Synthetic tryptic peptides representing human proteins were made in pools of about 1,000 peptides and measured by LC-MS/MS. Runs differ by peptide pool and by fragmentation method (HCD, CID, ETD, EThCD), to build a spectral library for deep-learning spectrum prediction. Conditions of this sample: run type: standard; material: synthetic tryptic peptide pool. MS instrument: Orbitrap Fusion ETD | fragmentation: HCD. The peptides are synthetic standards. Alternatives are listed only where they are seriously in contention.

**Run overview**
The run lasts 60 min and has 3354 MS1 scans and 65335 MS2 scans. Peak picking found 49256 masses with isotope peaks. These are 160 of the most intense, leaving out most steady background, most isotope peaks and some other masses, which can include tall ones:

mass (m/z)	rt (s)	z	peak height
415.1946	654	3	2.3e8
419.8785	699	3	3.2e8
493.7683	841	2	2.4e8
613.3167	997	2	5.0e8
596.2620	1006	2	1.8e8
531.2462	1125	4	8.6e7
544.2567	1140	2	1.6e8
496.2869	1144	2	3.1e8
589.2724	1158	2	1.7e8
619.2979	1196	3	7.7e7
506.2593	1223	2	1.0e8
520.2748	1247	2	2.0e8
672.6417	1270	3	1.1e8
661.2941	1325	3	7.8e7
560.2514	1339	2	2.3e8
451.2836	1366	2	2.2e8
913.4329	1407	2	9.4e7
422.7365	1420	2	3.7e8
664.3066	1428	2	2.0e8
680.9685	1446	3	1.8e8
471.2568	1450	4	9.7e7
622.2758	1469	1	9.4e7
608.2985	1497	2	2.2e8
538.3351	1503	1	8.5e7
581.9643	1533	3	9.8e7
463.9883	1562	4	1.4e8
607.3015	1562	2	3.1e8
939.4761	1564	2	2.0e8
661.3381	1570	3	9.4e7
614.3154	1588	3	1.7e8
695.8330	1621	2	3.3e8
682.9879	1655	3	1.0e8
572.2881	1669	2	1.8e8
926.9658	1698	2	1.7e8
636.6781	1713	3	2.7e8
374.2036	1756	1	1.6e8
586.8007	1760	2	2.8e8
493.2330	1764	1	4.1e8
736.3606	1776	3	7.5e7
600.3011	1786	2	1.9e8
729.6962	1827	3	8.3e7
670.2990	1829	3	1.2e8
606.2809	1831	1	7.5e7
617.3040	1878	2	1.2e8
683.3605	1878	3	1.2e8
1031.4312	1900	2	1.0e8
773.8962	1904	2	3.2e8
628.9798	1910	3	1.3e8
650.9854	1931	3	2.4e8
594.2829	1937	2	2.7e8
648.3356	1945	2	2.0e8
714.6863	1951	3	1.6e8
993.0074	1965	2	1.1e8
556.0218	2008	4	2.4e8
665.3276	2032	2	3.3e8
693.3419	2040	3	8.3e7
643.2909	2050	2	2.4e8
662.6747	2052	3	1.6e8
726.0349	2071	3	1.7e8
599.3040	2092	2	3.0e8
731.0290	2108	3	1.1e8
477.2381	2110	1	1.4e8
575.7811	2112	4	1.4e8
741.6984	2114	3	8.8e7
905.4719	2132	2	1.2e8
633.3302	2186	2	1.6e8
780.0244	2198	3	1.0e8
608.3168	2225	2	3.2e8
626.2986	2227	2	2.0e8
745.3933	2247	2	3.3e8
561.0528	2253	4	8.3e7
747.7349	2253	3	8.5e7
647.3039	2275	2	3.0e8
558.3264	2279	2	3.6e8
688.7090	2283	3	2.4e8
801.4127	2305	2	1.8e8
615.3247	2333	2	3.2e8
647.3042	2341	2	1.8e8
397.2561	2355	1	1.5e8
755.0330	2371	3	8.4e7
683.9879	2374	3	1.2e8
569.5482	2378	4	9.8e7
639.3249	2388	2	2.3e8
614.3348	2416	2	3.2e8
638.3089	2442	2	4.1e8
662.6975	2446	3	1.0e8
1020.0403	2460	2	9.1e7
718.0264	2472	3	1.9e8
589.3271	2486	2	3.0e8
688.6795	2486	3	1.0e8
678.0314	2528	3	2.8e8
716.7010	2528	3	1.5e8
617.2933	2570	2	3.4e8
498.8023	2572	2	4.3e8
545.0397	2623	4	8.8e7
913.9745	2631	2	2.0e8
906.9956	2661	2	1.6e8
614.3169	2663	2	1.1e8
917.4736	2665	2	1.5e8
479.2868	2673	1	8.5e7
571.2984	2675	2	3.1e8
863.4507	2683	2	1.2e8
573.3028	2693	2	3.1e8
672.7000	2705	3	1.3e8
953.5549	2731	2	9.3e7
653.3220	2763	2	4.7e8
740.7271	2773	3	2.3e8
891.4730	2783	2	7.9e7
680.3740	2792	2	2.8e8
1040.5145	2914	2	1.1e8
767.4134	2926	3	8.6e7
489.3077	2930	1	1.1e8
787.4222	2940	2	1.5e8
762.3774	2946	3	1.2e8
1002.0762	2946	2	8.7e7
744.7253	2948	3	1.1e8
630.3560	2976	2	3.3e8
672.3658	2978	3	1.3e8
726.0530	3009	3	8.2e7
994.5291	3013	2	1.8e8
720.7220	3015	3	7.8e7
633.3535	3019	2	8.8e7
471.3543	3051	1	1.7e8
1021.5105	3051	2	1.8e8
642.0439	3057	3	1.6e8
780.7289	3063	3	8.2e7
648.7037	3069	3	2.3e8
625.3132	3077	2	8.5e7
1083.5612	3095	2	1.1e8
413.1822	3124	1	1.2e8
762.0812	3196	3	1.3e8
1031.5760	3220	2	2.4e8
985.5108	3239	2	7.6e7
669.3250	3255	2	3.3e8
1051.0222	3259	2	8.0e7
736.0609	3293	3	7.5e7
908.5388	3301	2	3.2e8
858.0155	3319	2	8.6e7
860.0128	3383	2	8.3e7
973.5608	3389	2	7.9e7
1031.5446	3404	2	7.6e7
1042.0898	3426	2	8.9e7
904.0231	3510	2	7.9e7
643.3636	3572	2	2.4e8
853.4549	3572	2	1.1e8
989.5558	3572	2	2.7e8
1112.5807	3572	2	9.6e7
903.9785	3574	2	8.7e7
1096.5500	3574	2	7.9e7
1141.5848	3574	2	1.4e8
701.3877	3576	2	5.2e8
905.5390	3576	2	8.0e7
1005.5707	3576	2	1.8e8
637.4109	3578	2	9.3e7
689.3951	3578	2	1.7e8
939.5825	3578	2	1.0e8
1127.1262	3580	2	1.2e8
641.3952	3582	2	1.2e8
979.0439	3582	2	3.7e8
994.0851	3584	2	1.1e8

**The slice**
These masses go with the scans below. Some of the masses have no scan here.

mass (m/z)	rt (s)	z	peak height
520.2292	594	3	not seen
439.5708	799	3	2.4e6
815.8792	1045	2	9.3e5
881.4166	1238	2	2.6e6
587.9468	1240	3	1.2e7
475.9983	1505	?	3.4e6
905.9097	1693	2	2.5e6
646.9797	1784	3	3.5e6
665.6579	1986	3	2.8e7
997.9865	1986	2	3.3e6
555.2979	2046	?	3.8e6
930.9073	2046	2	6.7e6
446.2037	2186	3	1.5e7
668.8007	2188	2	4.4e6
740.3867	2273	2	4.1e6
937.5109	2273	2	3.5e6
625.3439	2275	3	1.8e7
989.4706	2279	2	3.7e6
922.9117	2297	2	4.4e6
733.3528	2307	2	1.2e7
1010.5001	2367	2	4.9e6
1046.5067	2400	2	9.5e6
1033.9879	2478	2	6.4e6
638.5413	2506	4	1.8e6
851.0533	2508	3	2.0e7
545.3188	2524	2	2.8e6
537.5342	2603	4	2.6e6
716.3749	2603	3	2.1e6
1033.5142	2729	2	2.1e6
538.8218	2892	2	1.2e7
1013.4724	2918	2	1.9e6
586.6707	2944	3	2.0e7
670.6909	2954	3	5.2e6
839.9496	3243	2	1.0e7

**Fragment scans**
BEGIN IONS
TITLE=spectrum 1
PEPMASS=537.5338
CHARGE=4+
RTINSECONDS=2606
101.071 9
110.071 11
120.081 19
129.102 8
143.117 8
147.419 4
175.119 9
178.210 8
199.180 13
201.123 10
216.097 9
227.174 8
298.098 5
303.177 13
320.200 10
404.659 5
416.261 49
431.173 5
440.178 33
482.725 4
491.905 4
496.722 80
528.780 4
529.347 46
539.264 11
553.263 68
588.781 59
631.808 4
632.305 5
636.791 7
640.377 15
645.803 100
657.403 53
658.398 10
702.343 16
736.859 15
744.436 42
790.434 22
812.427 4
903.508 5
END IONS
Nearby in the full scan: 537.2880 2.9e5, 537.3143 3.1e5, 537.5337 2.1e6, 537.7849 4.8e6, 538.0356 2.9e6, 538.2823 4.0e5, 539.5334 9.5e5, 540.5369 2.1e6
Assignment: HC(+57.02)SANHTALIANLSQILQR, probability 0.99
Identified fragments: Q immonium 101.071, H immonium 110.071, y1 175.119, int. LI-CO 199.180, int. LS 201.123, int. SQ 216.097, int. LI 227.174, b2 298.098, y2 303.177, b7²⁺ 404.659, y3 416.261, b8-H2O²⁺ 431.173, b8²⁺ 440.178, b9²⁺ 496.722, y4 529.347, b10²⁺ 553.263, b11²⁺ 588.781, b12-H2O²⁺ 636.791, y5-NH3 640.377, b12²⁺ 645.803, y5 657.403, y5+i 658.398, b13²⁺ 702.343, b14-H2O²⁺ 736.859, y6 744.436

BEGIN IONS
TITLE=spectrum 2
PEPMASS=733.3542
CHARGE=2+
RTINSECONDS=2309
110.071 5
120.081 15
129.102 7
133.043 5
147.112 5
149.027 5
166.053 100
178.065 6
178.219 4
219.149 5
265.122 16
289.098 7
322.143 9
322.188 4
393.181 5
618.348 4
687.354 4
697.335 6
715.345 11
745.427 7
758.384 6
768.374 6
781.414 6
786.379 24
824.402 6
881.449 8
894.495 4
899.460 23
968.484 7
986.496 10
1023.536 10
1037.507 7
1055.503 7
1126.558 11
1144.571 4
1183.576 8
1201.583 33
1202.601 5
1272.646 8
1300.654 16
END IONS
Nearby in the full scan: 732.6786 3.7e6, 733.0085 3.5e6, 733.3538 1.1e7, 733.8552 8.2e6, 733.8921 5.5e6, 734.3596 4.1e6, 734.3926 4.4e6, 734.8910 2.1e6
Assignment: ETSFIHAISSAGVM(+15.99), probability 0.99
Identified fragments: H immonium 110.071, F immonium 120.081, y1 166.053, y2 265.122, y3 322.143, int. IHA 322.188, y4 393.181, a6 687.354, b6-H2O 697.335, b6 715.345, a7 758.384, b7-H2O 768.374, b7 786.379, b8-H2O 881.449, b8 899.460, b9-H2O 968.484, b9 986.496, b11-H2O 1126.558, b11 1144.571, b12-H2O 1183.576, b12 1201.583, b12+i 1202.601, a13 1272.646, b13 1300.654

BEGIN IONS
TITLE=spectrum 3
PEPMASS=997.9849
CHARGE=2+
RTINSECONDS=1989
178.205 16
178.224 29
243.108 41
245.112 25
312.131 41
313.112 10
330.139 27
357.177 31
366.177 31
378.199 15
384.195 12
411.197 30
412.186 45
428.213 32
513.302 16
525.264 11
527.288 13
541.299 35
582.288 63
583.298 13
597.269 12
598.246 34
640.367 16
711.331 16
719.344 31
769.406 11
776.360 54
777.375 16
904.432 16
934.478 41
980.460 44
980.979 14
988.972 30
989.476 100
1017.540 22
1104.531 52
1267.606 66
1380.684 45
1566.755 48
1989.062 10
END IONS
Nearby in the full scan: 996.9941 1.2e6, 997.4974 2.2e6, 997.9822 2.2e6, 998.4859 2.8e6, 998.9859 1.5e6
Assignment: QNSVGEIYSLQGHGFGSSK, probability 0.99
Identified fragments: b2 243.108, b3-H2O 312.131, b3-NH3 313.112, b3 330.139, y4 378.199, b4-H2O 411.197, b4-NH3 412.186, y5 525.264, y6 582.288, y6+i 583.298, b6-H2O 597.269, b6-NH3 598.246, b7-NH3 711.331, y7 719.344, y8 776.360, y8+i 777.375, y9 904.432, precursor-H2O²⁺ 988.972, precursor-NH3²⁺ 989.476, y11 1104.531, y12 1267.606, y13 1380.684, y15 1566.755

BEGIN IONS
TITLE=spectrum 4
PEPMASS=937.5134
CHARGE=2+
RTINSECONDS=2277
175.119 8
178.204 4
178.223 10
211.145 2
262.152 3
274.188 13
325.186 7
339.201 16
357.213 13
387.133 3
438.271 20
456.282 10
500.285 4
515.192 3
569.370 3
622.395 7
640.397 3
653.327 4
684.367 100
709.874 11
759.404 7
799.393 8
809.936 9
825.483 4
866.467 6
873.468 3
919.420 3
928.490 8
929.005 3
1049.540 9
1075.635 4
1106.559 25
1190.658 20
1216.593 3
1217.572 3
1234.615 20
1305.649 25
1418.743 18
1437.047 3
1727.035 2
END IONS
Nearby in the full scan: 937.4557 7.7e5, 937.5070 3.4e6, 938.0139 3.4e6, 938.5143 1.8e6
Assignment: AALTVLAQGLHDPSPEVR, probability 0.99
Identified fragments: y1 175.119, y2 274.188, b4-H2O 339.201, b4 357.213, b5-H2O 438.271, b5 456.282, y4 500.285, b6 569.370, b7-H2O 622.395, b7 640.397, y12²⁺ 653.327, y6 684.367, y13²⁺ 709.874, y14²⁺ 759.404, y7 799.393, y15²⁺ 809.936, b9 825.483, y16²⁺ 866.467, y8-NH3 919.420, precursor-H2O²⁺ 928.490, precursor-NH3²⁺ 929.005, y9 1049.540, b11 1075.635, y10 1106.559, b12 1190.658, y11-H2O 1216.593, y11-NH3 1217.572, y11 1234.615, y12 1305.649, y13 1418.743

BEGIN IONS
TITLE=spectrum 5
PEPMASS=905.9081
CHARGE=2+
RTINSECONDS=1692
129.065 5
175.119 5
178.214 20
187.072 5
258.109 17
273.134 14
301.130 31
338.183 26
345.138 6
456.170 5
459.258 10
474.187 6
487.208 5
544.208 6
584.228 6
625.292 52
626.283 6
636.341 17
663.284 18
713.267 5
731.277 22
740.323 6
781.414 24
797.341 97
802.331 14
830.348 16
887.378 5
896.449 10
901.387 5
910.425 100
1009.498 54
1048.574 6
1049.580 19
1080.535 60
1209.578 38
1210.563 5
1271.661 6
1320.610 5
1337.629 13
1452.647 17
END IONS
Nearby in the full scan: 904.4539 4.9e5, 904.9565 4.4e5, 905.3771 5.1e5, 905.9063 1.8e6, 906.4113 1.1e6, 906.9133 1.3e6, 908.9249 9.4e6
Assignment: TQEDQEAVLGDGTEYR, probability 0.99
Identified fragments: y1 175.119, int. QE 258.109, y2 338.183, b4-H2O 456.170, b4 474.187, b5-H2O 584.228, y5 625.292, b6-H2O 713.267, b6 731.277, y6 740.323, y7 797.341, b7 802.331, b8 901.387, y8 910.425, y9 1009.498, y10 1080.535, y11 1209.578, y11+i 1210.563, y12-NH3 1320.610, y12 1337.629, y13 1452.647

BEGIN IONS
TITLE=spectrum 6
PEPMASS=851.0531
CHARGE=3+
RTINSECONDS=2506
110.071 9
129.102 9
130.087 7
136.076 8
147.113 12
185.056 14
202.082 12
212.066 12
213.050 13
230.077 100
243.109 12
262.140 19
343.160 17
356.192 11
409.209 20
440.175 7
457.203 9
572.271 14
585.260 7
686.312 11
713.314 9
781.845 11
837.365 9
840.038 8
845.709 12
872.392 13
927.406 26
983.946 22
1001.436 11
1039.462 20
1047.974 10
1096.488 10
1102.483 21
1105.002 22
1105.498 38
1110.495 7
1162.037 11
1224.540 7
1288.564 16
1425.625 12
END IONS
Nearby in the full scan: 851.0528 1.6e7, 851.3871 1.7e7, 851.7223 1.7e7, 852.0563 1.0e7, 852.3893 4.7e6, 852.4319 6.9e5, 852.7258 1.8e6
Assignment: DNLNQLYQHHWTEWNYFDK, probability 0.99
Identified fragments: H immonium 110.071, y1-H2O 129.102, y1-NH3 130.087, Y immonium 136.076, y1 147.113, a2 202.082, b2-H2O 212.066, b2-NH3 213.050, b2 230.077, int. NQ 243.109, y2 262.140, b3 343.160, int. LNQ 356.192, y3 409.209, b4-NH3 440.175, b4 457.203, y4 572.271, b5 585.260, y5 686.312, y10²⁺ 713.314, y11²⁺ 781.845, y12-NH3²⁺ 837.365, y6 872.392, y13²⁺ 927.406, y14²⁺ 983.946, y7 1001.436, y15-NH3²⁺ 1039.462, y15²⁺ 1047.974, y16-NH3²⁺ 1096.488, y8 1102.483, y16²⁺ 1105.002, y16²⁺+i 1105.498, y9 1288.564, y10 1425.625

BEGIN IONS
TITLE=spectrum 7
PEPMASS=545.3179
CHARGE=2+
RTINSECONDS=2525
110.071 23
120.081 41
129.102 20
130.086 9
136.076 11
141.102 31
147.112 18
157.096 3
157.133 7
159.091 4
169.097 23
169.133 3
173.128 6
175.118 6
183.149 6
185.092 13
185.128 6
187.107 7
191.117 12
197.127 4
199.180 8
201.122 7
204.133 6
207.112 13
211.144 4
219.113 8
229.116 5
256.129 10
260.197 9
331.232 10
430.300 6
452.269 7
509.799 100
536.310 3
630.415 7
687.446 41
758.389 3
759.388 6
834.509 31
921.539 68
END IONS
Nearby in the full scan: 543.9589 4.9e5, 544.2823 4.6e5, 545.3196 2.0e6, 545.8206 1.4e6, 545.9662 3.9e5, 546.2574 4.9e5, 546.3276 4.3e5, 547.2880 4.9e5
Assignment: APSFGSLVALK, probability 0.99
Identified fragments: F immonium 120.081, y1-H2O 129.102, y1-NH3 130.086, a2 141.102, y1 147.112, int. PS-CO 157.096, int. AL-CO 157.133, b2 169.097, int. SL-CO 173.128, int. PS 185.092, int. AL 185.128, int. SL 201.122, b3 256.129, y2 260.197, y3 331.232, y4 430.300, y9-H2O²⁺ 452.269, y10²⁺ 509.799, precursor-H2O²⁺ 536.310, y6 630.415, y7 687.446, y8 834.509, y9 921.539

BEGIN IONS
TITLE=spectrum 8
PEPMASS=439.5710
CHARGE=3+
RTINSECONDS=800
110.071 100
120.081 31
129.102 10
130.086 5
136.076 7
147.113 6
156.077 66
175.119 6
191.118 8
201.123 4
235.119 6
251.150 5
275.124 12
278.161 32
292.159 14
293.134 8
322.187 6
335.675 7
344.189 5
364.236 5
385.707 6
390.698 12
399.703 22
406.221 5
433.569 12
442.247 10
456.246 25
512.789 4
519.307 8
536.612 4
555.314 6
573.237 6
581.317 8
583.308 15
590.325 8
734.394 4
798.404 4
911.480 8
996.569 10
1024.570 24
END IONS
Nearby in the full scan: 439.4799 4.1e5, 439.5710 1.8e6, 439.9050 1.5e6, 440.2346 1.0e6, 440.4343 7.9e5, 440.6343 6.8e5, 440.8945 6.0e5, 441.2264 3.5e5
Assignment: AFRAHSQLIHH, probability 0.99
Identified fragments: H immonium 110.071, F immonium 120.081, y1 156.077, a2 191.118, int. IH 251.150, y2-H2O 275.124, b5²⁺ 292.159, y2 293.134, b6²⁺ 335.675, int. LIH 364.236, b7-H2O²⁺ 390.698, b7²⁺ 399.703, y3 406.221, precursor-H2O³⁺ 433.569, b8²⁺ 456.246, b9²⁺ 512.789, y4 519.307, a5 555.314, b10²⁺ 581.317, b5 583.308, y6 734.394, b7 798.404, b8 911.480, a9 996.569, b9 1024.570

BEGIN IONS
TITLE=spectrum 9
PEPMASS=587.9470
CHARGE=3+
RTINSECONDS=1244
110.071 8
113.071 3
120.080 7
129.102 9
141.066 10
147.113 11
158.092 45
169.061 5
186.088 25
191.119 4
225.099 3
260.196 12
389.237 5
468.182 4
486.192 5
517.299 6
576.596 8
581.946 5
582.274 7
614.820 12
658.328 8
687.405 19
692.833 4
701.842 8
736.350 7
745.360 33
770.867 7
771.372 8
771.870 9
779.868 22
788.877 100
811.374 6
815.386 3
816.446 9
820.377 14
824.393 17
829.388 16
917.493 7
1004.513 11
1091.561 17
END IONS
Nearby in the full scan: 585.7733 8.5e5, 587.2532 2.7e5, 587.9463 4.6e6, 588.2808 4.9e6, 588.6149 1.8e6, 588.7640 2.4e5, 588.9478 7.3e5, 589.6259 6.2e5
Assignment: NASSSSHSSTEGLQELK, probability 0.99
Identified fragments: H immonium 110.071, y1-H2O 129.102, y1 147.113, a2 158.092, b2-NH3 169.061, b2 186.088, int. SH 225.099, y2 260.196, y3 389.237, y4 517.299, precursor-H2O³⁺ 581.946, precursor-NH3³⁺ 582.274, y12²⁺ 658.328, y6 687.405, y13-H2O²⁺ 692.833, y13²⁺ 701.842, y14-H2O²⁺ 736.350, y14²⁺ 745.360, y15-H2O²⁺ 779.868, y15²⁺ 788.877, y16-H2O²⁺ 815.386, y7 816.446, y16²⁺ 824.393, y8 917.493, y10 1091.561

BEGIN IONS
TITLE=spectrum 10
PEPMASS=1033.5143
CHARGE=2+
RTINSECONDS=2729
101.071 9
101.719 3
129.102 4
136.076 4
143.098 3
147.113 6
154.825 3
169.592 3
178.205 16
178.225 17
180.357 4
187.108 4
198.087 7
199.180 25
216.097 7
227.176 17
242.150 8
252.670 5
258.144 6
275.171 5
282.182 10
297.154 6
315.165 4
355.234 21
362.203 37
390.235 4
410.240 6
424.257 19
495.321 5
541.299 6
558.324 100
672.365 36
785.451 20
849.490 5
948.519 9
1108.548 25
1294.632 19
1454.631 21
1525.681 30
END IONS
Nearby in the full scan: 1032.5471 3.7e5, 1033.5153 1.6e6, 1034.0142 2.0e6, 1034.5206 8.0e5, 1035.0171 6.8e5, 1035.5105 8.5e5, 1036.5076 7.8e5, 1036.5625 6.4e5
Assignment: LLQSVAC(+57.02)WC(+57.02)YLNPVSQK, probability 0.99
Identified fragments: Q immonium 101.071, y1-H2O 129.102, Y immonium 136.076, y1 147.113, int. SV 187.108, int. QS-H2O 198.087, a2 199.180, int. QS 216.097, b2 227.176, int. LQ 242.150, y2-NH3 258.144, y2 275.171, int. QSV-H2O 297.154, int. QSV 315.165, b3 355.234, y3 362.203, b4-H2O 424.257, y5-NH3 541.299, y5 558.324, y6 672.365, y7 785.451, y8 948.519, y9 1108.548, y10 1294.632, y11 1454.631, y12 1525.681

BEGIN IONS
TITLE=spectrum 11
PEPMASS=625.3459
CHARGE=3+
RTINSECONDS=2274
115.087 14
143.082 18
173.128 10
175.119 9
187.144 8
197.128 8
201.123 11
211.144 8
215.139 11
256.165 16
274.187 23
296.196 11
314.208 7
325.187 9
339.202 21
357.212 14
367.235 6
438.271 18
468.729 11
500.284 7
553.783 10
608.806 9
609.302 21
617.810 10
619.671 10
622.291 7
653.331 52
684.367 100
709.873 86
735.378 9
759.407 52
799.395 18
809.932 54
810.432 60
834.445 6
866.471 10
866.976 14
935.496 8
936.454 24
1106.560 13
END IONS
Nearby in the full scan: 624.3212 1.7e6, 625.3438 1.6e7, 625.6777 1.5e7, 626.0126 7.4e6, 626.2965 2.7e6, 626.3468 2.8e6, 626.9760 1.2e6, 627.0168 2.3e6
Same neutral mass as scan 4, at another charge and at about the same time. The peaks in common include scan 4's y6, y7, y10, y12²⁺, y13²⁺, y14²⁺, y15²⁺ and y16²⁺.
Assignment: AALTVLAQGLHDPSPEVR, probability 0.99
Identified fragments: a2 115.087, b2 143.082, int. TV-CO 173.128, y1 175.119, int. LT-CO 187.144, int. LT-H2O 197.128, int. TV 201.123, int. LT 215.139, b3 256.165, y2 274.187, int. LTV-H2O 296.196, int. LTV 314.208, b4-H2O 339.202, b4 357.212, b5-H2O 438.271, y8²⁺ 468.729, y4 500.284, y10²⁺ 553.783, y11-H2O²⁺ 608.806, y11-NH3²⁺ 609.302, y11²⁺ 617.810, precursor-NH3³⁺ 619.671, y12²⁺ 653.331, y6 684.367, y13²⁺ 709.873, y14²⁺ 759.407, y7 799.395, y15²⁺ 809.932, y15²⁺+i 810.432, y16²⁺ 866.471, y16²⁺+i 866.976, y8 936.454, y10 1106.560

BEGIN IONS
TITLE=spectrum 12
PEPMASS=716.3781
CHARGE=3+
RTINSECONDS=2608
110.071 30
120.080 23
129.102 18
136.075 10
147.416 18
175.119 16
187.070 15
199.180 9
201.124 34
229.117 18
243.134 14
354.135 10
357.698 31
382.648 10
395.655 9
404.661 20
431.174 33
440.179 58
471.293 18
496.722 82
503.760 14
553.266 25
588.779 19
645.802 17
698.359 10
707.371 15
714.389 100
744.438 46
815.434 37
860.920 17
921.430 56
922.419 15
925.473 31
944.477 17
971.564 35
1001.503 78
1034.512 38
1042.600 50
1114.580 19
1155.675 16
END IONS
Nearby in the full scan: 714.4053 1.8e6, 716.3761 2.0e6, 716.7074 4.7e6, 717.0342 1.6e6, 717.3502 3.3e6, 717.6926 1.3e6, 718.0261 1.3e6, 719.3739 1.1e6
Same neutral mass as scan 1, in a different charge state and at about the same time. Shared peaks include that scan's b7²⁺, b8²⁺, b9²⁺, b10²⁺, b11²⁺, b12²⁺, y1 and y6.
Assignment: HC(+57.02)SANHTALIANLSQILQR, probability 0.99
Identified fragments: H immonium 110.071, y1 175.119, int. LS 201.124, b6²⁺ 354.135, b7-H2O²⁺ 395.655, b7²⁺ 404.661, b8-H2O²⁺ 431.174, b8²⁺ 440.179, b9²⁺ 496.722, b10²⁺ 553.266, b11²⁺ 588.779, b12²⁺ 645.802, y6 744.438, y8 971.564, y9 1042.600, y10 1155.675

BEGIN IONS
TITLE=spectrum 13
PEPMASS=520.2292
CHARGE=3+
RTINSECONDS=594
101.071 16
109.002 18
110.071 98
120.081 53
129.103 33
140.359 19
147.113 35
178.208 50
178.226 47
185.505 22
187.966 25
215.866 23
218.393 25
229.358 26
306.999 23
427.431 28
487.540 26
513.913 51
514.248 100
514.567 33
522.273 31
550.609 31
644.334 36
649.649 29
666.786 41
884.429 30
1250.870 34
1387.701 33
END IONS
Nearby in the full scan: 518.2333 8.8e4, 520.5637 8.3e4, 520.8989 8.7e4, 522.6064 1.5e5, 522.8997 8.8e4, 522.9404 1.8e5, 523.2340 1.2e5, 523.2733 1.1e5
Assignment: unidentified

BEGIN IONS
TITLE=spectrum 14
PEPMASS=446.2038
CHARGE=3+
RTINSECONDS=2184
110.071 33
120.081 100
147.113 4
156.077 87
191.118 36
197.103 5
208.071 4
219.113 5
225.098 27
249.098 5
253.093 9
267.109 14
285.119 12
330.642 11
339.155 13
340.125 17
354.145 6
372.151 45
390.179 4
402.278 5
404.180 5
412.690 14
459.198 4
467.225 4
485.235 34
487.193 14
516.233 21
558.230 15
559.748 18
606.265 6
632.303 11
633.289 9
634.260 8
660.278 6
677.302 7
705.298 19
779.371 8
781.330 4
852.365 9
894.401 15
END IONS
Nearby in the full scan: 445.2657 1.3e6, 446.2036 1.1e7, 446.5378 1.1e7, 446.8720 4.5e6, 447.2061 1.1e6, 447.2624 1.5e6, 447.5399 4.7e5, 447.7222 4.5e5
Assignment: AFSHDFFLSEH, probability 0.99
Identified fragments: H immonium 110.071, F immonium 120.081, y1 156.077, a2 191.118, int. SH-CO 197.103, b2 219.113, int. SH 225.098, int. HD 253.093, y2-H2O 267.109, y2 285.119, int. SHD 340.125, y3-H2O 354.145, y3 372.151, y4-H2O 467.225, y4 485.235, int. FSHD 487.193, y8²⁺ 516.233, b5 558.230, y9²⁺ 559.748, y5 632.303, y10²⁺ 633.289, a6 677.302, b6 705.298, y6 779.371, b7 852.365, y7 894.401

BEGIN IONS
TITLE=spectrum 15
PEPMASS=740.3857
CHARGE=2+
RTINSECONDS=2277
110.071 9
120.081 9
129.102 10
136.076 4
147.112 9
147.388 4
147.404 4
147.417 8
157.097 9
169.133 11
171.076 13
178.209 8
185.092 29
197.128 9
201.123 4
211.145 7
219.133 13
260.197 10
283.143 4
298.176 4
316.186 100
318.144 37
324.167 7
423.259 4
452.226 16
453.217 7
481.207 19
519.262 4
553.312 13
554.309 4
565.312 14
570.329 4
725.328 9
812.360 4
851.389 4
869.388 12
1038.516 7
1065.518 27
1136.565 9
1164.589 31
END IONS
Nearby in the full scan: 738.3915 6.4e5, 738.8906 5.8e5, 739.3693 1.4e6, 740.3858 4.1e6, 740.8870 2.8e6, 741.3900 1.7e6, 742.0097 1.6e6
Assignment: SVHQIC(+57.02)SGPVVPSL, probability 0.99
Identified fragments: H immonium 110.071, int. PS-CO 157.097, int. PV-CO 169.133, int. PS 185.092, int. PV 197.128, y2-H2O 201.123, y2 219.133, y3-H2O 298.176, y3 316.186, b3 324.167, b4 452.226, b5 565.312, b6 725.328, b7 812.360, b8-H2O 851.389, b8 869.388, b10 1065.518, b11 1164.589

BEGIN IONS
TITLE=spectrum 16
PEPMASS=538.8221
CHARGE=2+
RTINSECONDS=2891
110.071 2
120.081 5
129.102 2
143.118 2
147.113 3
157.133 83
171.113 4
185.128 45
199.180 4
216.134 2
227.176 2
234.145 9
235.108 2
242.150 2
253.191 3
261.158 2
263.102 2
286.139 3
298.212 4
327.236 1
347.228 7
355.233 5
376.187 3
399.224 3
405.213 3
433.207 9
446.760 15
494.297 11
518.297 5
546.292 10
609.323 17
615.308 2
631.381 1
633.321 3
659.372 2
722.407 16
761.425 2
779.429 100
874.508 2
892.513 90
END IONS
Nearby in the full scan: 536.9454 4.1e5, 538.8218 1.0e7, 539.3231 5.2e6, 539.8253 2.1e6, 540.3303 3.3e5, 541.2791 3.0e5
Assignment: AIIGIDFLSK, probability 0.99
Identified fragments: F immonium 120.081, y1-H2O 129.102, int. IG-CO 143.118, y1 147.113, a2 157.133, int. IG 171.113, b2 185.128, int. II-CO 199.180, y2-H2O 216.134, int. II 227.176, y2 234.145, int. DF-CO 235.108, int. FL 261.158, int. DF 263.102, int. GID 286.139, b3 298.212, a4 327.236, y3 347.228, b4 355.233, int. IDF 376.187, int. IGID 399.224, int. GIDF 433.207, y8²⁺ 446.760, y4 494.297, y5 609.323, y6 722.407, y7-H2O 761.425, y7 779.429, y8-H2O 874.508, y8 892.513

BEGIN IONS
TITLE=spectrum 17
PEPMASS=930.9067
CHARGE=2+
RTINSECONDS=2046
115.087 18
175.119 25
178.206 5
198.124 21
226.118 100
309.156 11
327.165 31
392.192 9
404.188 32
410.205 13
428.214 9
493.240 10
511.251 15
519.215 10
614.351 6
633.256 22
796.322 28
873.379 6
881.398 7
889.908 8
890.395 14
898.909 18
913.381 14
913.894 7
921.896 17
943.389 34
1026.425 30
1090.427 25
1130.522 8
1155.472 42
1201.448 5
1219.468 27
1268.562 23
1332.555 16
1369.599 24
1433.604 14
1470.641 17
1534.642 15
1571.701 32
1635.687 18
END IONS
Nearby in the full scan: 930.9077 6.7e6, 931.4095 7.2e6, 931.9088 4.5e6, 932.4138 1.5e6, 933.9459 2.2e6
Assignment: PQTTTLEM(+15.99)FYNDNDR, probability 0.99
Identified fragments: y1 175.119, a2 198.124, b2 226.118, b3-H2O 309.156, b3 327.165, y3 404.188, b4-H2O 410.205, b4 428.214, b5-H2O 511.251, y4 519.215, y5 633.256, y6 796.322, y14-H2O²⁺ 873.379, precursor-CH4SO²⁺ 898.909, precursor-H2O²⁺ 921.896, y7 943.389, y8-CH4SO 1026.425, y8 1090.427, y9-CH4SO 1155.472, y9-H2O 1201.448, y9 1219.468, y10-CH4SO 1268.562, y10 1332.555, y11-CH4SO 1369.599, y11 1433.604, y12-CH4SO 1470.641, y12 1534.642, y13-CH4SO 1571.701, y13 1635.687

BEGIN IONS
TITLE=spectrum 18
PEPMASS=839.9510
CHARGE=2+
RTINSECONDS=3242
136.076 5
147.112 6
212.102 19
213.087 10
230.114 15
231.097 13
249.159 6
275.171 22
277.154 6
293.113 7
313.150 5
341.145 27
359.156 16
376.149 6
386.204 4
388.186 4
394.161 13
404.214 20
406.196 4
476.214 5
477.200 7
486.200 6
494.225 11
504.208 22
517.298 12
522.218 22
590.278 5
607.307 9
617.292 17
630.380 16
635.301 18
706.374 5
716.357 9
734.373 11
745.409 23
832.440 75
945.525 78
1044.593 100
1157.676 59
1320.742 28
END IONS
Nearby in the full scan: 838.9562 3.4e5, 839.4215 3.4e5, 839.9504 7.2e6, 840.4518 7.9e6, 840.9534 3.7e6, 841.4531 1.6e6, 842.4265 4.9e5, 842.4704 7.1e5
Assignment: TEYQIVLSDLLEGAK, probability 0.45; alternatively TEYIQVLSDLLEGAK, probability 0.25
These differ by one swap of neighbours.
Identified fragments for the first candidate: Y immonium 136.076, y1 147.112, b2-H2O 213.087, b2 231.097, y3 275.171, int. EY 293.113, b3-H2O 376.149, y4-H2O 386.204, b3 394.161, y4 404.214, a4 494.225, b4-H2O 504.208, y5 517.298, b4 522.218, a5 607.307, b5-H2O 617.292, y6 630.380, b5 635.301, a6 706.374, b6-H2O 716.357, b6 734.373, y7 745.409, y8 832.440, y9 945.525, y10 1044.593, y11 1157.676

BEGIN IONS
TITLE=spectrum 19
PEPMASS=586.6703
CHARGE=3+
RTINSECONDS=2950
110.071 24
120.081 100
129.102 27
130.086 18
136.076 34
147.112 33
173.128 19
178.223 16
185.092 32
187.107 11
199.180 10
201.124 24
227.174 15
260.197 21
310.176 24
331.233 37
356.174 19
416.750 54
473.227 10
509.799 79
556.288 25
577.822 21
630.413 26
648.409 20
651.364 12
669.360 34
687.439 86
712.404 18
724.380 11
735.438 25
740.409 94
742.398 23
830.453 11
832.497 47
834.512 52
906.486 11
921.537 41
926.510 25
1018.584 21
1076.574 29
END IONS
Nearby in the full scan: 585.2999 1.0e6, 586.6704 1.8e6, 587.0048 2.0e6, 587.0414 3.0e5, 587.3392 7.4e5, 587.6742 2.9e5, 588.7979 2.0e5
Relative to scan 7, the neutral mass is about 668.37 Da heavier. Shared peaks include that scan's y1, y2, y3, y6, y7, y8, y9 and y10²⁺.
Assignment: FAHLSLAPSFGSLVALK, probability 0.99
Identified fragments: H immonium 110.071, F immonium 120.081, y1-H2O 129.102, y1-NH3 130.086, y1 147.112, int. LS-CO 173.128, int. PS 185.092, int. LS 201.124, y2 260.197, y3 331.233, b3 356.174, y10²⁺ 509.799, b5 556.288, y6 630.413, b6-H2O 651.364, b6 669.360, y7 687.439, a7 712.404, b7 740.409, y8 834.512, b9-H2O 906.486, y9 921.537, y10 1018.584

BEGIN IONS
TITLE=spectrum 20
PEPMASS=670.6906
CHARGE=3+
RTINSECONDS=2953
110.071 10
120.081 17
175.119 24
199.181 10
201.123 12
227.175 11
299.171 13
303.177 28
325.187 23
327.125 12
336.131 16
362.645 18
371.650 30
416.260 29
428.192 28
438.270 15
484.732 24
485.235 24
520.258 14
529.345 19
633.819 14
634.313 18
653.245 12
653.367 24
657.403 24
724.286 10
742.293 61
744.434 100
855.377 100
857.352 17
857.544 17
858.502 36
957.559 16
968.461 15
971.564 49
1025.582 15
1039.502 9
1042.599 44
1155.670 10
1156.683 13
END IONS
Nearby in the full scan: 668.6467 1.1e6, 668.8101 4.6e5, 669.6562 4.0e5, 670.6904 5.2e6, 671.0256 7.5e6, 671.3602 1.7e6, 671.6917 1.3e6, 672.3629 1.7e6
Compared with scan 1, the neutral mass is about 137.06 Da lighter. Shared peaks include that scan's y1, y2, y3, y4, y5 and y6. Shifted by that mass, divided by the ion's charge: scan 1's b7²⁺ to 336.131 (b6²⁺ here), b8²⁺ to 371.650 (b7²⁺ here), b9²⁺ to 428.192 (b8²⁺ here), b10²⁺ to 484.732 (b9²⁺ here), b11²⁺ to 520.258 (b10²⁺ here).
Assignment: C(+57.02)SANHTALIANLSQILQR, probability 0.99
Identified fragments: H immonium 110.071, y1 175.119, int. LI-CO 199.181, int. LS 201.123, int. LI 227.175, int. IAN 299.171, y2 303.177, b6-H2O²⁺ 327.125, b6²⁺ 336.131, b7-H2O²⁺ 362.645, b7²⁺ 371.650, y3 416.260, b8²⁺ 428.192, b9²⁺ 484.732, b9²⁺+i 485.235, b10²⁺ 520.258, y4 529.345, b12²⁺ 633.819, b12²⁺+i 634.313, b6-H2O 653.245, y5 657.403, b7-H2O 724.286, b7 742.293, y6 744.434, b8 855.377, b9 968.461, y8 971.564, b10 1039.502, y9 1042.599

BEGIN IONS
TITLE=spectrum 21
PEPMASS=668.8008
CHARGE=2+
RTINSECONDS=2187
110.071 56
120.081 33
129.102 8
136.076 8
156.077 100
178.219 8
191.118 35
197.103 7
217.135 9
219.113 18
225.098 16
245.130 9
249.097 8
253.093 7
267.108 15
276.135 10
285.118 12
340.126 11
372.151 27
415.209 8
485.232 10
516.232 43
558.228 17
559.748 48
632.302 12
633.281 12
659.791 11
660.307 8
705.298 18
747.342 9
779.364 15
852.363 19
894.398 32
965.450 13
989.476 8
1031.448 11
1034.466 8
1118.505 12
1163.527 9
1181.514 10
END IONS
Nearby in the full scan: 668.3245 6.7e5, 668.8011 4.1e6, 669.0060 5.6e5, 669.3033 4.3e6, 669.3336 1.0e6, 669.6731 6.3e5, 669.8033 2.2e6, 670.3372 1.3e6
Same neutral mass as scan 14, in a different charge state and at about the same time. Recurring here: that scan's y3, y4, y5, y6, y7, y8²⁺, y9²⁺ and y10²⁺.
Assignment: AFSHDFFLSEH, probability 0.99
Identified fragments: H immonium 110.071, F immonium 120.081, y1 156.077, a2 191.118, int. SH-CO 197.103, b2 219.113, int. SH 225.098, int. HD 253.093, y2-H2O 267.108, y2 285.118, int. SHD 340.126, y3 372.151, y4 485.232, y8²⁺ 516.232, b5 558.228, y9²⁺ 559.748, y5 632.302, y10²⁺ 633.281, precursor-H2O²⁺ 659.791, b6 705.298, y6 779.364, b7 852.363, y7 894.398, b8 965.450, y8 1031.448, b9-H2O 1034.466, b10-H2O 1163.527, b10 1181.514

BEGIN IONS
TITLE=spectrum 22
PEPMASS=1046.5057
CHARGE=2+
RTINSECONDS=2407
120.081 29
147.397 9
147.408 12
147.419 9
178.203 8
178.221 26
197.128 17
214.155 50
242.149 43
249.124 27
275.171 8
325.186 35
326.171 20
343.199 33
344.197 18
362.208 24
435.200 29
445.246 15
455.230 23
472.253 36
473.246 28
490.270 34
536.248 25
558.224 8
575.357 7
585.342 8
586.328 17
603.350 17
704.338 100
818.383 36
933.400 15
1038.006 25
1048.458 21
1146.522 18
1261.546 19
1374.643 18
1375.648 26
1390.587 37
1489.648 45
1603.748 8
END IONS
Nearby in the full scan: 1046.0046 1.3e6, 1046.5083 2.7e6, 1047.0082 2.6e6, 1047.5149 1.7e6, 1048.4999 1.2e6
Assignment: QITFIVEDVNDNPATC(+57.02)QK, probability 0.99
Identified fragments: F immonium 120.081, a2 214.155, b2 242.149, int. TF 249.124, y2 275.171, b3-H2O 325.186, b3-NH3 326.171, b3 343.199, int. ITF-H2O 344.197, int. ITF 362.208, y3 435.200, b4-H2O 472.253, b4-NH3 473.246, b4 490.270, y4 536.248, a5 575.357, b5-H2O 585.342, b5-NH3 586.328, b5 603.350, y6 704.338, y7 818.383, y8 933.400, y10 1146.522, y11 1261.546, y12 1390.587, y13 1489.648

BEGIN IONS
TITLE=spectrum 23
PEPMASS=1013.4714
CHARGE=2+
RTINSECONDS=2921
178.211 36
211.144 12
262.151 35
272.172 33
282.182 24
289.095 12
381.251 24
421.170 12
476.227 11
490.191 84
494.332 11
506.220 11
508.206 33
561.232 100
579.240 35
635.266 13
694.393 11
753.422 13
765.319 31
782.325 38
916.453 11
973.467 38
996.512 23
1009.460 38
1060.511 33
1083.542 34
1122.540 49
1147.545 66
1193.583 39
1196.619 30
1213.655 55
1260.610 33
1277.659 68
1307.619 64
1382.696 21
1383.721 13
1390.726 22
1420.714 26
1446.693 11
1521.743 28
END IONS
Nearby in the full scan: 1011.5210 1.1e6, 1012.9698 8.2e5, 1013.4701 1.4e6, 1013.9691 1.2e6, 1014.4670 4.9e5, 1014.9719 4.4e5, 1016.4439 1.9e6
Assignment: DTC(+57.02)QTLNALNIFEEDSR, probability 0.90
Identified fragments: y2 262.151, y4 506.220, y5 635.266, y6-NH3 765.319, y6 782.325, y8 1009.460, y9 1122.540, y10 1193.583, y11 1307.619, y12 1420.714, y13 1521.743

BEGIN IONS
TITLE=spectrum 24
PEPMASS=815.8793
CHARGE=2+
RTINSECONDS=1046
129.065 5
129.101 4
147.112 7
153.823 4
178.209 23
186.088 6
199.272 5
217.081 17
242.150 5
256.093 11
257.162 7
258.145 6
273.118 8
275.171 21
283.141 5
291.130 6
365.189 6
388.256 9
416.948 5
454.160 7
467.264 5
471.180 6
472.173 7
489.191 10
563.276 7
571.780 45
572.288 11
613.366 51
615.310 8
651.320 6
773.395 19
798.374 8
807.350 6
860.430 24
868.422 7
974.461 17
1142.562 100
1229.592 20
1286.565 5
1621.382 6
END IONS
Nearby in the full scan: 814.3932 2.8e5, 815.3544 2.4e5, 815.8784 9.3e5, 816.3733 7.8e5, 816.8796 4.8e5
Assignment: DTGQSPANSC(+57.02)PQIQK, probability 0.99
Identified fragments: y1-H2O 129.101, y1 147.112, int. GQ 186.088, b2 217.081, int. QI 242.150, b3-H2O 256.093, y2-H2O 257.162, y2-NH3 258.145, int. GQS 273.118, y2 275.171, int. PAN 283.141, y3 388.256, int. PQIQ 467.264, b5-H2O 471.180, b5-NH3 472.173, b5 489.191, y10-NH3²⁺ 563.276, y10²⁺ 571.780, y10²⁺+i 572.288, y5 613.366, y6 773.395, precursor-NH3²⁺ 807.350, y7 860.430, y8 974.461, y10 1142.562, y11 1229.592

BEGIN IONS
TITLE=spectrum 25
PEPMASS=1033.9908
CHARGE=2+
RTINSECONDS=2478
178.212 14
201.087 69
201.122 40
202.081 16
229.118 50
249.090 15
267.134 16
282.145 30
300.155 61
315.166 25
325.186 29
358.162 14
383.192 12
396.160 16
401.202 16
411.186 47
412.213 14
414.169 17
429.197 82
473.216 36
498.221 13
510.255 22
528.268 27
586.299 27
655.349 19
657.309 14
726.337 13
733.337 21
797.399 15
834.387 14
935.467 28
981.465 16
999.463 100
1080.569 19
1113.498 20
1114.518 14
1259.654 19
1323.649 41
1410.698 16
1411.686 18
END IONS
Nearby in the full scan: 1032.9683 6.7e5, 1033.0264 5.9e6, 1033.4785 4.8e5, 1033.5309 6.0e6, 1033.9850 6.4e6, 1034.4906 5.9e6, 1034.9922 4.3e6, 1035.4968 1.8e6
Assignment: EVAEVESPLNPSC(+57.02)KIM(+15.99)TF, probability 0.99
Identified fragments: int. AE 201.087, a2 201.122, b2 229.118, int. M(+15.99)T 249.090, y2 267.134, b3-H2O 282.145, b3 300.155, int. PLN 325.186, int. EVE 358.162, y3-H2O 396.160, a4 401.202, b4-H2O 411.186, int. SPLN 412.213, y3 414.169, b4 429.197, int. PSC(+57.02)K 473.216, b5-H2O 510.255, b5 528.268, int. PSC(+57.02)KI 586.299, y5 655.349, b6 657.309, b7-H2O 726.337, int. PSC(+57.02)KIM(+15.99) 733.337, y8-CH4SO 935.467, y8 999.463, y9 1113.498, y9+i 1114.518, y11-CH4SO 1259.654, y11 1323.649

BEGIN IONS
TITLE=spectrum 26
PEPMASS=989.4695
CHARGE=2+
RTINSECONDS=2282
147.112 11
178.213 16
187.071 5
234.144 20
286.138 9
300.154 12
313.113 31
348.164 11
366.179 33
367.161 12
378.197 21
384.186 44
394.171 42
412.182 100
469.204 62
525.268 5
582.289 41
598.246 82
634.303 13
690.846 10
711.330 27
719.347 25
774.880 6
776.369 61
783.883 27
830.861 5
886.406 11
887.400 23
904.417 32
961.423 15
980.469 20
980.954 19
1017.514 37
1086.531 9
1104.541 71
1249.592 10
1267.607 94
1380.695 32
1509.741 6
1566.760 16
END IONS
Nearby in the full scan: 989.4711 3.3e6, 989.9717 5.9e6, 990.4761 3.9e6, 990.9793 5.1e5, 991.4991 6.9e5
Compared with scan 3, the neutral mass is about 17.03 Da lighter. The peaks in common include that scan's y6, y7, y8, y9, y11, y12, y13 and y15. Moved by the same mass: scan 3's b3 to 313.113.
Assignment: (-17.03)-QNSVGEIYSLQGHGFGSSK, probability 0.99
Identified fragments: y1 147.112, int. GE 187.071, y2 234.144, int. VGE 286.138, int. GEI 300.154, b3 313.113, y4 378.197, a4 384.186, b4-H2O 394.171, b4 412.182, b5 469.204, y5 525.268, y6 582.289, b6 598.246, y12²⁺ 634.303, y13²⁺ 690.846, b7 711.330, y7 719.347, y15-H2O²⁺ 774.880, y8 776.369, y15²⁺ 783.883, y9-H2O 886.406, y9-NH3 887.400, y9 904.417, b9 961.423, precursor-H2O²⁺ 980.469, precursor-NH3²⁺ 980.954, y10 1017.514, y11-H2O 1086.531, y11 1104.541, y12-H2O 1249.592, y12 1267.607, y13 1380.695, y14 1509.741, y15 1566.760

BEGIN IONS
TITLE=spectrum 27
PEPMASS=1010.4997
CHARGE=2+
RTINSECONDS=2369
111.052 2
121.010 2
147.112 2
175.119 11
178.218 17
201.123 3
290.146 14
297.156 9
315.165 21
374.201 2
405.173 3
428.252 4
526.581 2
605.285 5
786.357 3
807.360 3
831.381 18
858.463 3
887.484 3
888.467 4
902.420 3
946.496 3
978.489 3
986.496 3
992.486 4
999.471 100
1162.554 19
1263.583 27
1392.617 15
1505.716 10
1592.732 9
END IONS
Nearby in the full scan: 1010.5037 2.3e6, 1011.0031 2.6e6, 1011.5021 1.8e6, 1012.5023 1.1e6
Assignment: LSNLSLETYPAPRESLDD, probability 0.98
Identified fragments: b2 201.123, b3-H2O 297.156, b3 315.165, b4 428.252, y7 831.381, b8 858.463, y8 902.420, y9 999.471, y10 1162.554, y11 1263.583, y12 1392.617, y13 1505.716, y14 1592.732

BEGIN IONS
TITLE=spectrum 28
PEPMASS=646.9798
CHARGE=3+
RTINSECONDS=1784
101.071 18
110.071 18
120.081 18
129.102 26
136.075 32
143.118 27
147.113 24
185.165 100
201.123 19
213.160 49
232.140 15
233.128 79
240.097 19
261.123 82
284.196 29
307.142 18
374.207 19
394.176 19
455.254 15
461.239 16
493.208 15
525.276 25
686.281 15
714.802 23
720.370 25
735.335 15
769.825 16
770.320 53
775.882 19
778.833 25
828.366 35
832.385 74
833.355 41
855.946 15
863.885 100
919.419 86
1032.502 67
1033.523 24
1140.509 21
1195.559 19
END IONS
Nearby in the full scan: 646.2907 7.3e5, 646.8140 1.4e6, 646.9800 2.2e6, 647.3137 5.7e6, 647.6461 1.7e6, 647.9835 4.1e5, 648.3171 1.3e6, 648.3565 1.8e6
Assignment: LVAVQC(+57.02)QGHIFYESC(+57.02)K, probability 0.99
Identified fragments: Q immonium 101.071, H immonium 110.071, F immonium 120.081, y1-H2O 129.102, Y immonium 136.075, y1 147.113, a2 185.165, b2 213.160, b3 284.196, y2 307.142, y3 394.176, y5 686.281, y11²⁺ 714.802, y12-H2O²⁺ 769.825, y12-NH3²⁺ 770.320, y12²⁺ 778.833, y13²⁺ 828.366, y6 833.355, y14²⁺ 863.885, y9 1140.509

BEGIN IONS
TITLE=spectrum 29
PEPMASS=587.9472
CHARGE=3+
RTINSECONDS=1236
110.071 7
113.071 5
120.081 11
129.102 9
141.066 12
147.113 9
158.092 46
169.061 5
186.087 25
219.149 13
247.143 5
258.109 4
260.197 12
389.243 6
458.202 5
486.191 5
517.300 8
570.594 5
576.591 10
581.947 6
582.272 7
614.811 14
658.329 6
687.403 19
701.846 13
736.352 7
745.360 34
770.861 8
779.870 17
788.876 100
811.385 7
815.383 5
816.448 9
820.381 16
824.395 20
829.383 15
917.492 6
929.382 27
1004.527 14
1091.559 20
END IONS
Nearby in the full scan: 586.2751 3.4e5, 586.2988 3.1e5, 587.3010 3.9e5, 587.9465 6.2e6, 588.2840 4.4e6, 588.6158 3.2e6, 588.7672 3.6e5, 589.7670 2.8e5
Same precursor as scan 9 and at about the same time. The peaks in common include that scan's y7, y8, y10, y12²⁺, y13²⁺, y14²⁺, y15²⁺ and y16²⁺.
Assignment: NASSSSHSSTEGLQELK, probability 0.99
Identified fragments: H immonium 110.071, y1-H2O 129.102, y1 147.113, a2 158.092, b2-NH3 169.061, b2 186.087, int. QE 258.109, y2 260.197, y3 389.243, y4 517.300, precursor-H2O³⁺ 581.947, precursor-NH3³⁺ 582.272, y11²⁺ 614.811, y12²⁺ 658.329, y6 687.403, y13²⁺ 701.846, y14-H2O²⁺ 736.352, y14²⁺ 745.360, y15-H2O²⁺ 779.870, y15²⁺ 788.876, y16-H2O²⁺ 815.383, y7 816.448, y16²⁺ 824.395, y8 917.492, y9 1004.527, y10 1091.559

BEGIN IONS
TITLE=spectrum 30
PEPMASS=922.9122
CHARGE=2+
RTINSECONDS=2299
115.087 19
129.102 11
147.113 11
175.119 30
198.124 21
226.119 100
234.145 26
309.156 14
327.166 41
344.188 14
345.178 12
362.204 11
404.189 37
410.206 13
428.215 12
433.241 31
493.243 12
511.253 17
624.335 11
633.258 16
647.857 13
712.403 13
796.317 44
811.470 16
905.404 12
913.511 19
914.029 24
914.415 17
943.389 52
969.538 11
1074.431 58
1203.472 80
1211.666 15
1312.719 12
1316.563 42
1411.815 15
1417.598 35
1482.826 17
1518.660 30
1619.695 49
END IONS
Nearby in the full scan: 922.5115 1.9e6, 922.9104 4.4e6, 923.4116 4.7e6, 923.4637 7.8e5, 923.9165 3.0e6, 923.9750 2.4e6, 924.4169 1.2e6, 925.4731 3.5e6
Compared with scan 17, the neutral mass is about 15.99 Da lighter. Recurring here: scan 17's b2, b3, b4, y1, y3, y5, y6 and y7. Shifted by that mass: that scan's y8 to 1074.431, y9 to 1203.472, y10 to 1316.563, y11 to 1417.598, y12 to 1518.660.
Assignment: PQTTTLEMFYNDNDR, probability 0.99
Identified fragments: y1 175.119, a2 198.124, b2 226.119, b3-H2O 309.156, b3 327.166, y3 404.189, b4-H2O 410.206, b4 428.215, b5-H2O 511.253, b6-H2O 624.335, y5 633.258, y6 796.317, y7 943.389, y8 1074.431, y9 1203.472, y10 1316.563, y11 1417.598, y12 1518.660, y13 1619.695

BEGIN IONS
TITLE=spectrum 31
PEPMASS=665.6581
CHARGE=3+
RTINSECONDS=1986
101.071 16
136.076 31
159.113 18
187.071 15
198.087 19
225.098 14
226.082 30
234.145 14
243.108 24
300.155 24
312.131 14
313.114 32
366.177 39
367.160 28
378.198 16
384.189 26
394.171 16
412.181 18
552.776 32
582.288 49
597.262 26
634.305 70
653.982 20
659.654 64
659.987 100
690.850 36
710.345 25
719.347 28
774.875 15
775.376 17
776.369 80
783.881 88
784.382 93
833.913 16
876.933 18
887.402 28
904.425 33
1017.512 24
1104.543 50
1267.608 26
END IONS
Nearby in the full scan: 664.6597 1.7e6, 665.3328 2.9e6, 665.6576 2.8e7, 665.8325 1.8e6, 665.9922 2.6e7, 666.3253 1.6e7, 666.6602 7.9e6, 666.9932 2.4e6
Same neutral mass as scan 3, in a different charge state and at about the same time. The peaks in common include that scan's b2, y4, y6, y7, y8, y9, y11 and y12.
Assignment: QNSVGEIYSLQGHGFGSSK, probability 0.99
Identified fragments: a1 101.071, Y immonium 136.076, int. GE 187.071, b2-H2O 225.098, b2-NH3 226.082, y2 234.145, b2 243.108, int. GEI 300.155, b3-H2O 312.131, b3-NH3 313.114, y4 378.198, b4-NH3 412.181, y11²⁺ 552.776, y6 582.288, b6-H2O 597.262, y12²⁺ 634.305, precursor-H2O³⁺ 659.654, precursor-NH3³⁺ 659.987, y13²⁺ 690.850, b7-H2O 710.345, y7 719.347, y15-H2O²⁺ 774.875, y15-H2O²⁺+i 775.376, y8 776.369, y15²⁺ 783.881, y15²⁺+i 784.382, y17²⁺ 876.933, y9-NH3 887.402, y9 904.425, y10 1017.512, y11 1104.543, y12 1267.608

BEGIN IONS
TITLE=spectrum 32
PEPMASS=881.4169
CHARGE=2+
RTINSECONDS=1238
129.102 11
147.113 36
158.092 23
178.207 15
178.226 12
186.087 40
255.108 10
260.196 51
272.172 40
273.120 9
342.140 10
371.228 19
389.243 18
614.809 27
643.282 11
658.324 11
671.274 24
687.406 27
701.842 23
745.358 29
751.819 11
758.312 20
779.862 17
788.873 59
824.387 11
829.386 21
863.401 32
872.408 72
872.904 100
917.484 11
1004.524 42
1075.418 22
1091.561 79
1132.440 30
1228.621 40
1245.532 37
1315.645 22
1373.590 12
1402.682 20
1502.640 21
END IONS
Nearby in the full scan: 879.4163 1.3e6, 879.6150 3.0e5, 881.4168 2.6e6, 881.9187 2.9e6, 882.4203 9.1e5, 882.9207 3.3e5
Same neutral mass as scan 9, at another charge and at about the same time. Shared peaks include that scan's y6, y8, y10, y12²⁺, y13²⁺, y14²⁺, y15²⁺ and y16²⁺.
Assignment: NASSSSHSSTEGLQELK, probability 0.99
Identified fragments: y1-H2O 129.102, y1 147.113, a2 158.092, b2 186.087, b3-H2O 255.108, y2 260.196, b3 273.120, b4-H2O 342.140, y3-H2O 371.228, y3 389.243, y11²⁺ 614.809, a7 643.282, y12²⁺ 658.324, b7 671.274, y6 687.406, y13²⁺ 701.842, y14²⁺ 745.358, b15²⁺ 751.819, b8 758.312, y15-H2O²⁺ 779.862, y15²⁺ 788.873, y16²⁺ 824.387, precursor-H2O²⁺ 872.408, precursor-NH3²⁺ 872.904, y8 917.484, y9 1004.524, b11 1075.418, y10 1091.561, b12 1132.440, y11 1228.621, b13 1245.532, y12 1315.645, b14 1373.590, y13 1402.682, b15 1502.640

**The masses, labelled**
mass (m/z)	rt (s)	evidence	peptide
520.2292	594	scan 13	unlabelled
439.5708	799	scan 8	AFRAHSQLIHH
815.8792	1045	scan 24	DTGQSPANSC(+57.02)PQIQK
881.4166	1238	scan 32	NASSSSHSSTEGLQELK
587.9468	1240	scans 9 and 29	NASSSSHSSTEGLQELK
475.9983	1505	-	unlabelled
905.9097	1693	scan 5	TQEDQEAVLGDGTEYR
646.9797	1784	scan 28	LVAVQC(+57.02)QGHIFYESC(+57.02)K
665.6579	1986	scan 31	QNSVGEIYSLQGHGFGSSK
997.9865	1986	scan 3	QNSVGEIYSLQGHGFGSSK
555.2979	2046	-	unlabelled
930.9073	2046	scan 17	PQTTTLEM(+15.99)FYNDNDR
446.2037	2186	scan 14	AFSHDFFLSEH
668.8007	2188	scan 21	AFSHDFFLSEH
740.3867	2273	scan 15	SVHQIC(+57.02)SGPVVPSL
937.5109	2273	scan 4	AALTVLAQGLHDPSPEVR
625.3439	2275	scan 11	AALTVLAQGLHDPSPEVR
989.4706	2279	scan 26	(-17.03)-QNSVGEIYSLQGHGFGSSK
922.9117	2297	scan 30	PQTTTLEMFYNDNDR
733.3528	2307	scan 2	ETSFIHAISSAGVM(+15.99)
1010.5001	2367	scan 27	LSNLSLETYPAPRESLDD
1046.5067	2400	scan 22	QITFIVEDVNDNPATC(+57.02)QK
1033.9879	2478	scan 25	EVAEVESPLNPSC(+57.02)KIM(+15.99)TF
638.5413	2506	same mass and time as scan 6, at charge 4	DNLNQLYQHHWTEWNYFDK
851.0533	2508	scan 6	DNLNQLYQHHWTEWNYFDK
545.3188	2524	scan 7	APSFGSLVALK
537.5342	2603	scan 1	HC(+57.02)SANHTALIANLSQILQR
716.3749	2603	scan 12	HC(+57.02)SANHTALIANLSQILQR
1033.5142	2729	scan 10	LLQSVAC(+57.02)WC(+57.02)YLNPVSQK
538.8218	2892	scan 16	AIIGIDFLSK
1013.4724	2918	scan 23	DTC(+57.02)QTLNALNIFEEDSR
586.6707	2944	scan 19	FAHLSLAPSFGSLVALK
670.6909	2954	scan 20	C(+57.02)SANHTALIANLSQILQR
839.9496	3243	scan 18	TEYQIVLSDLLEGAK (only a guess)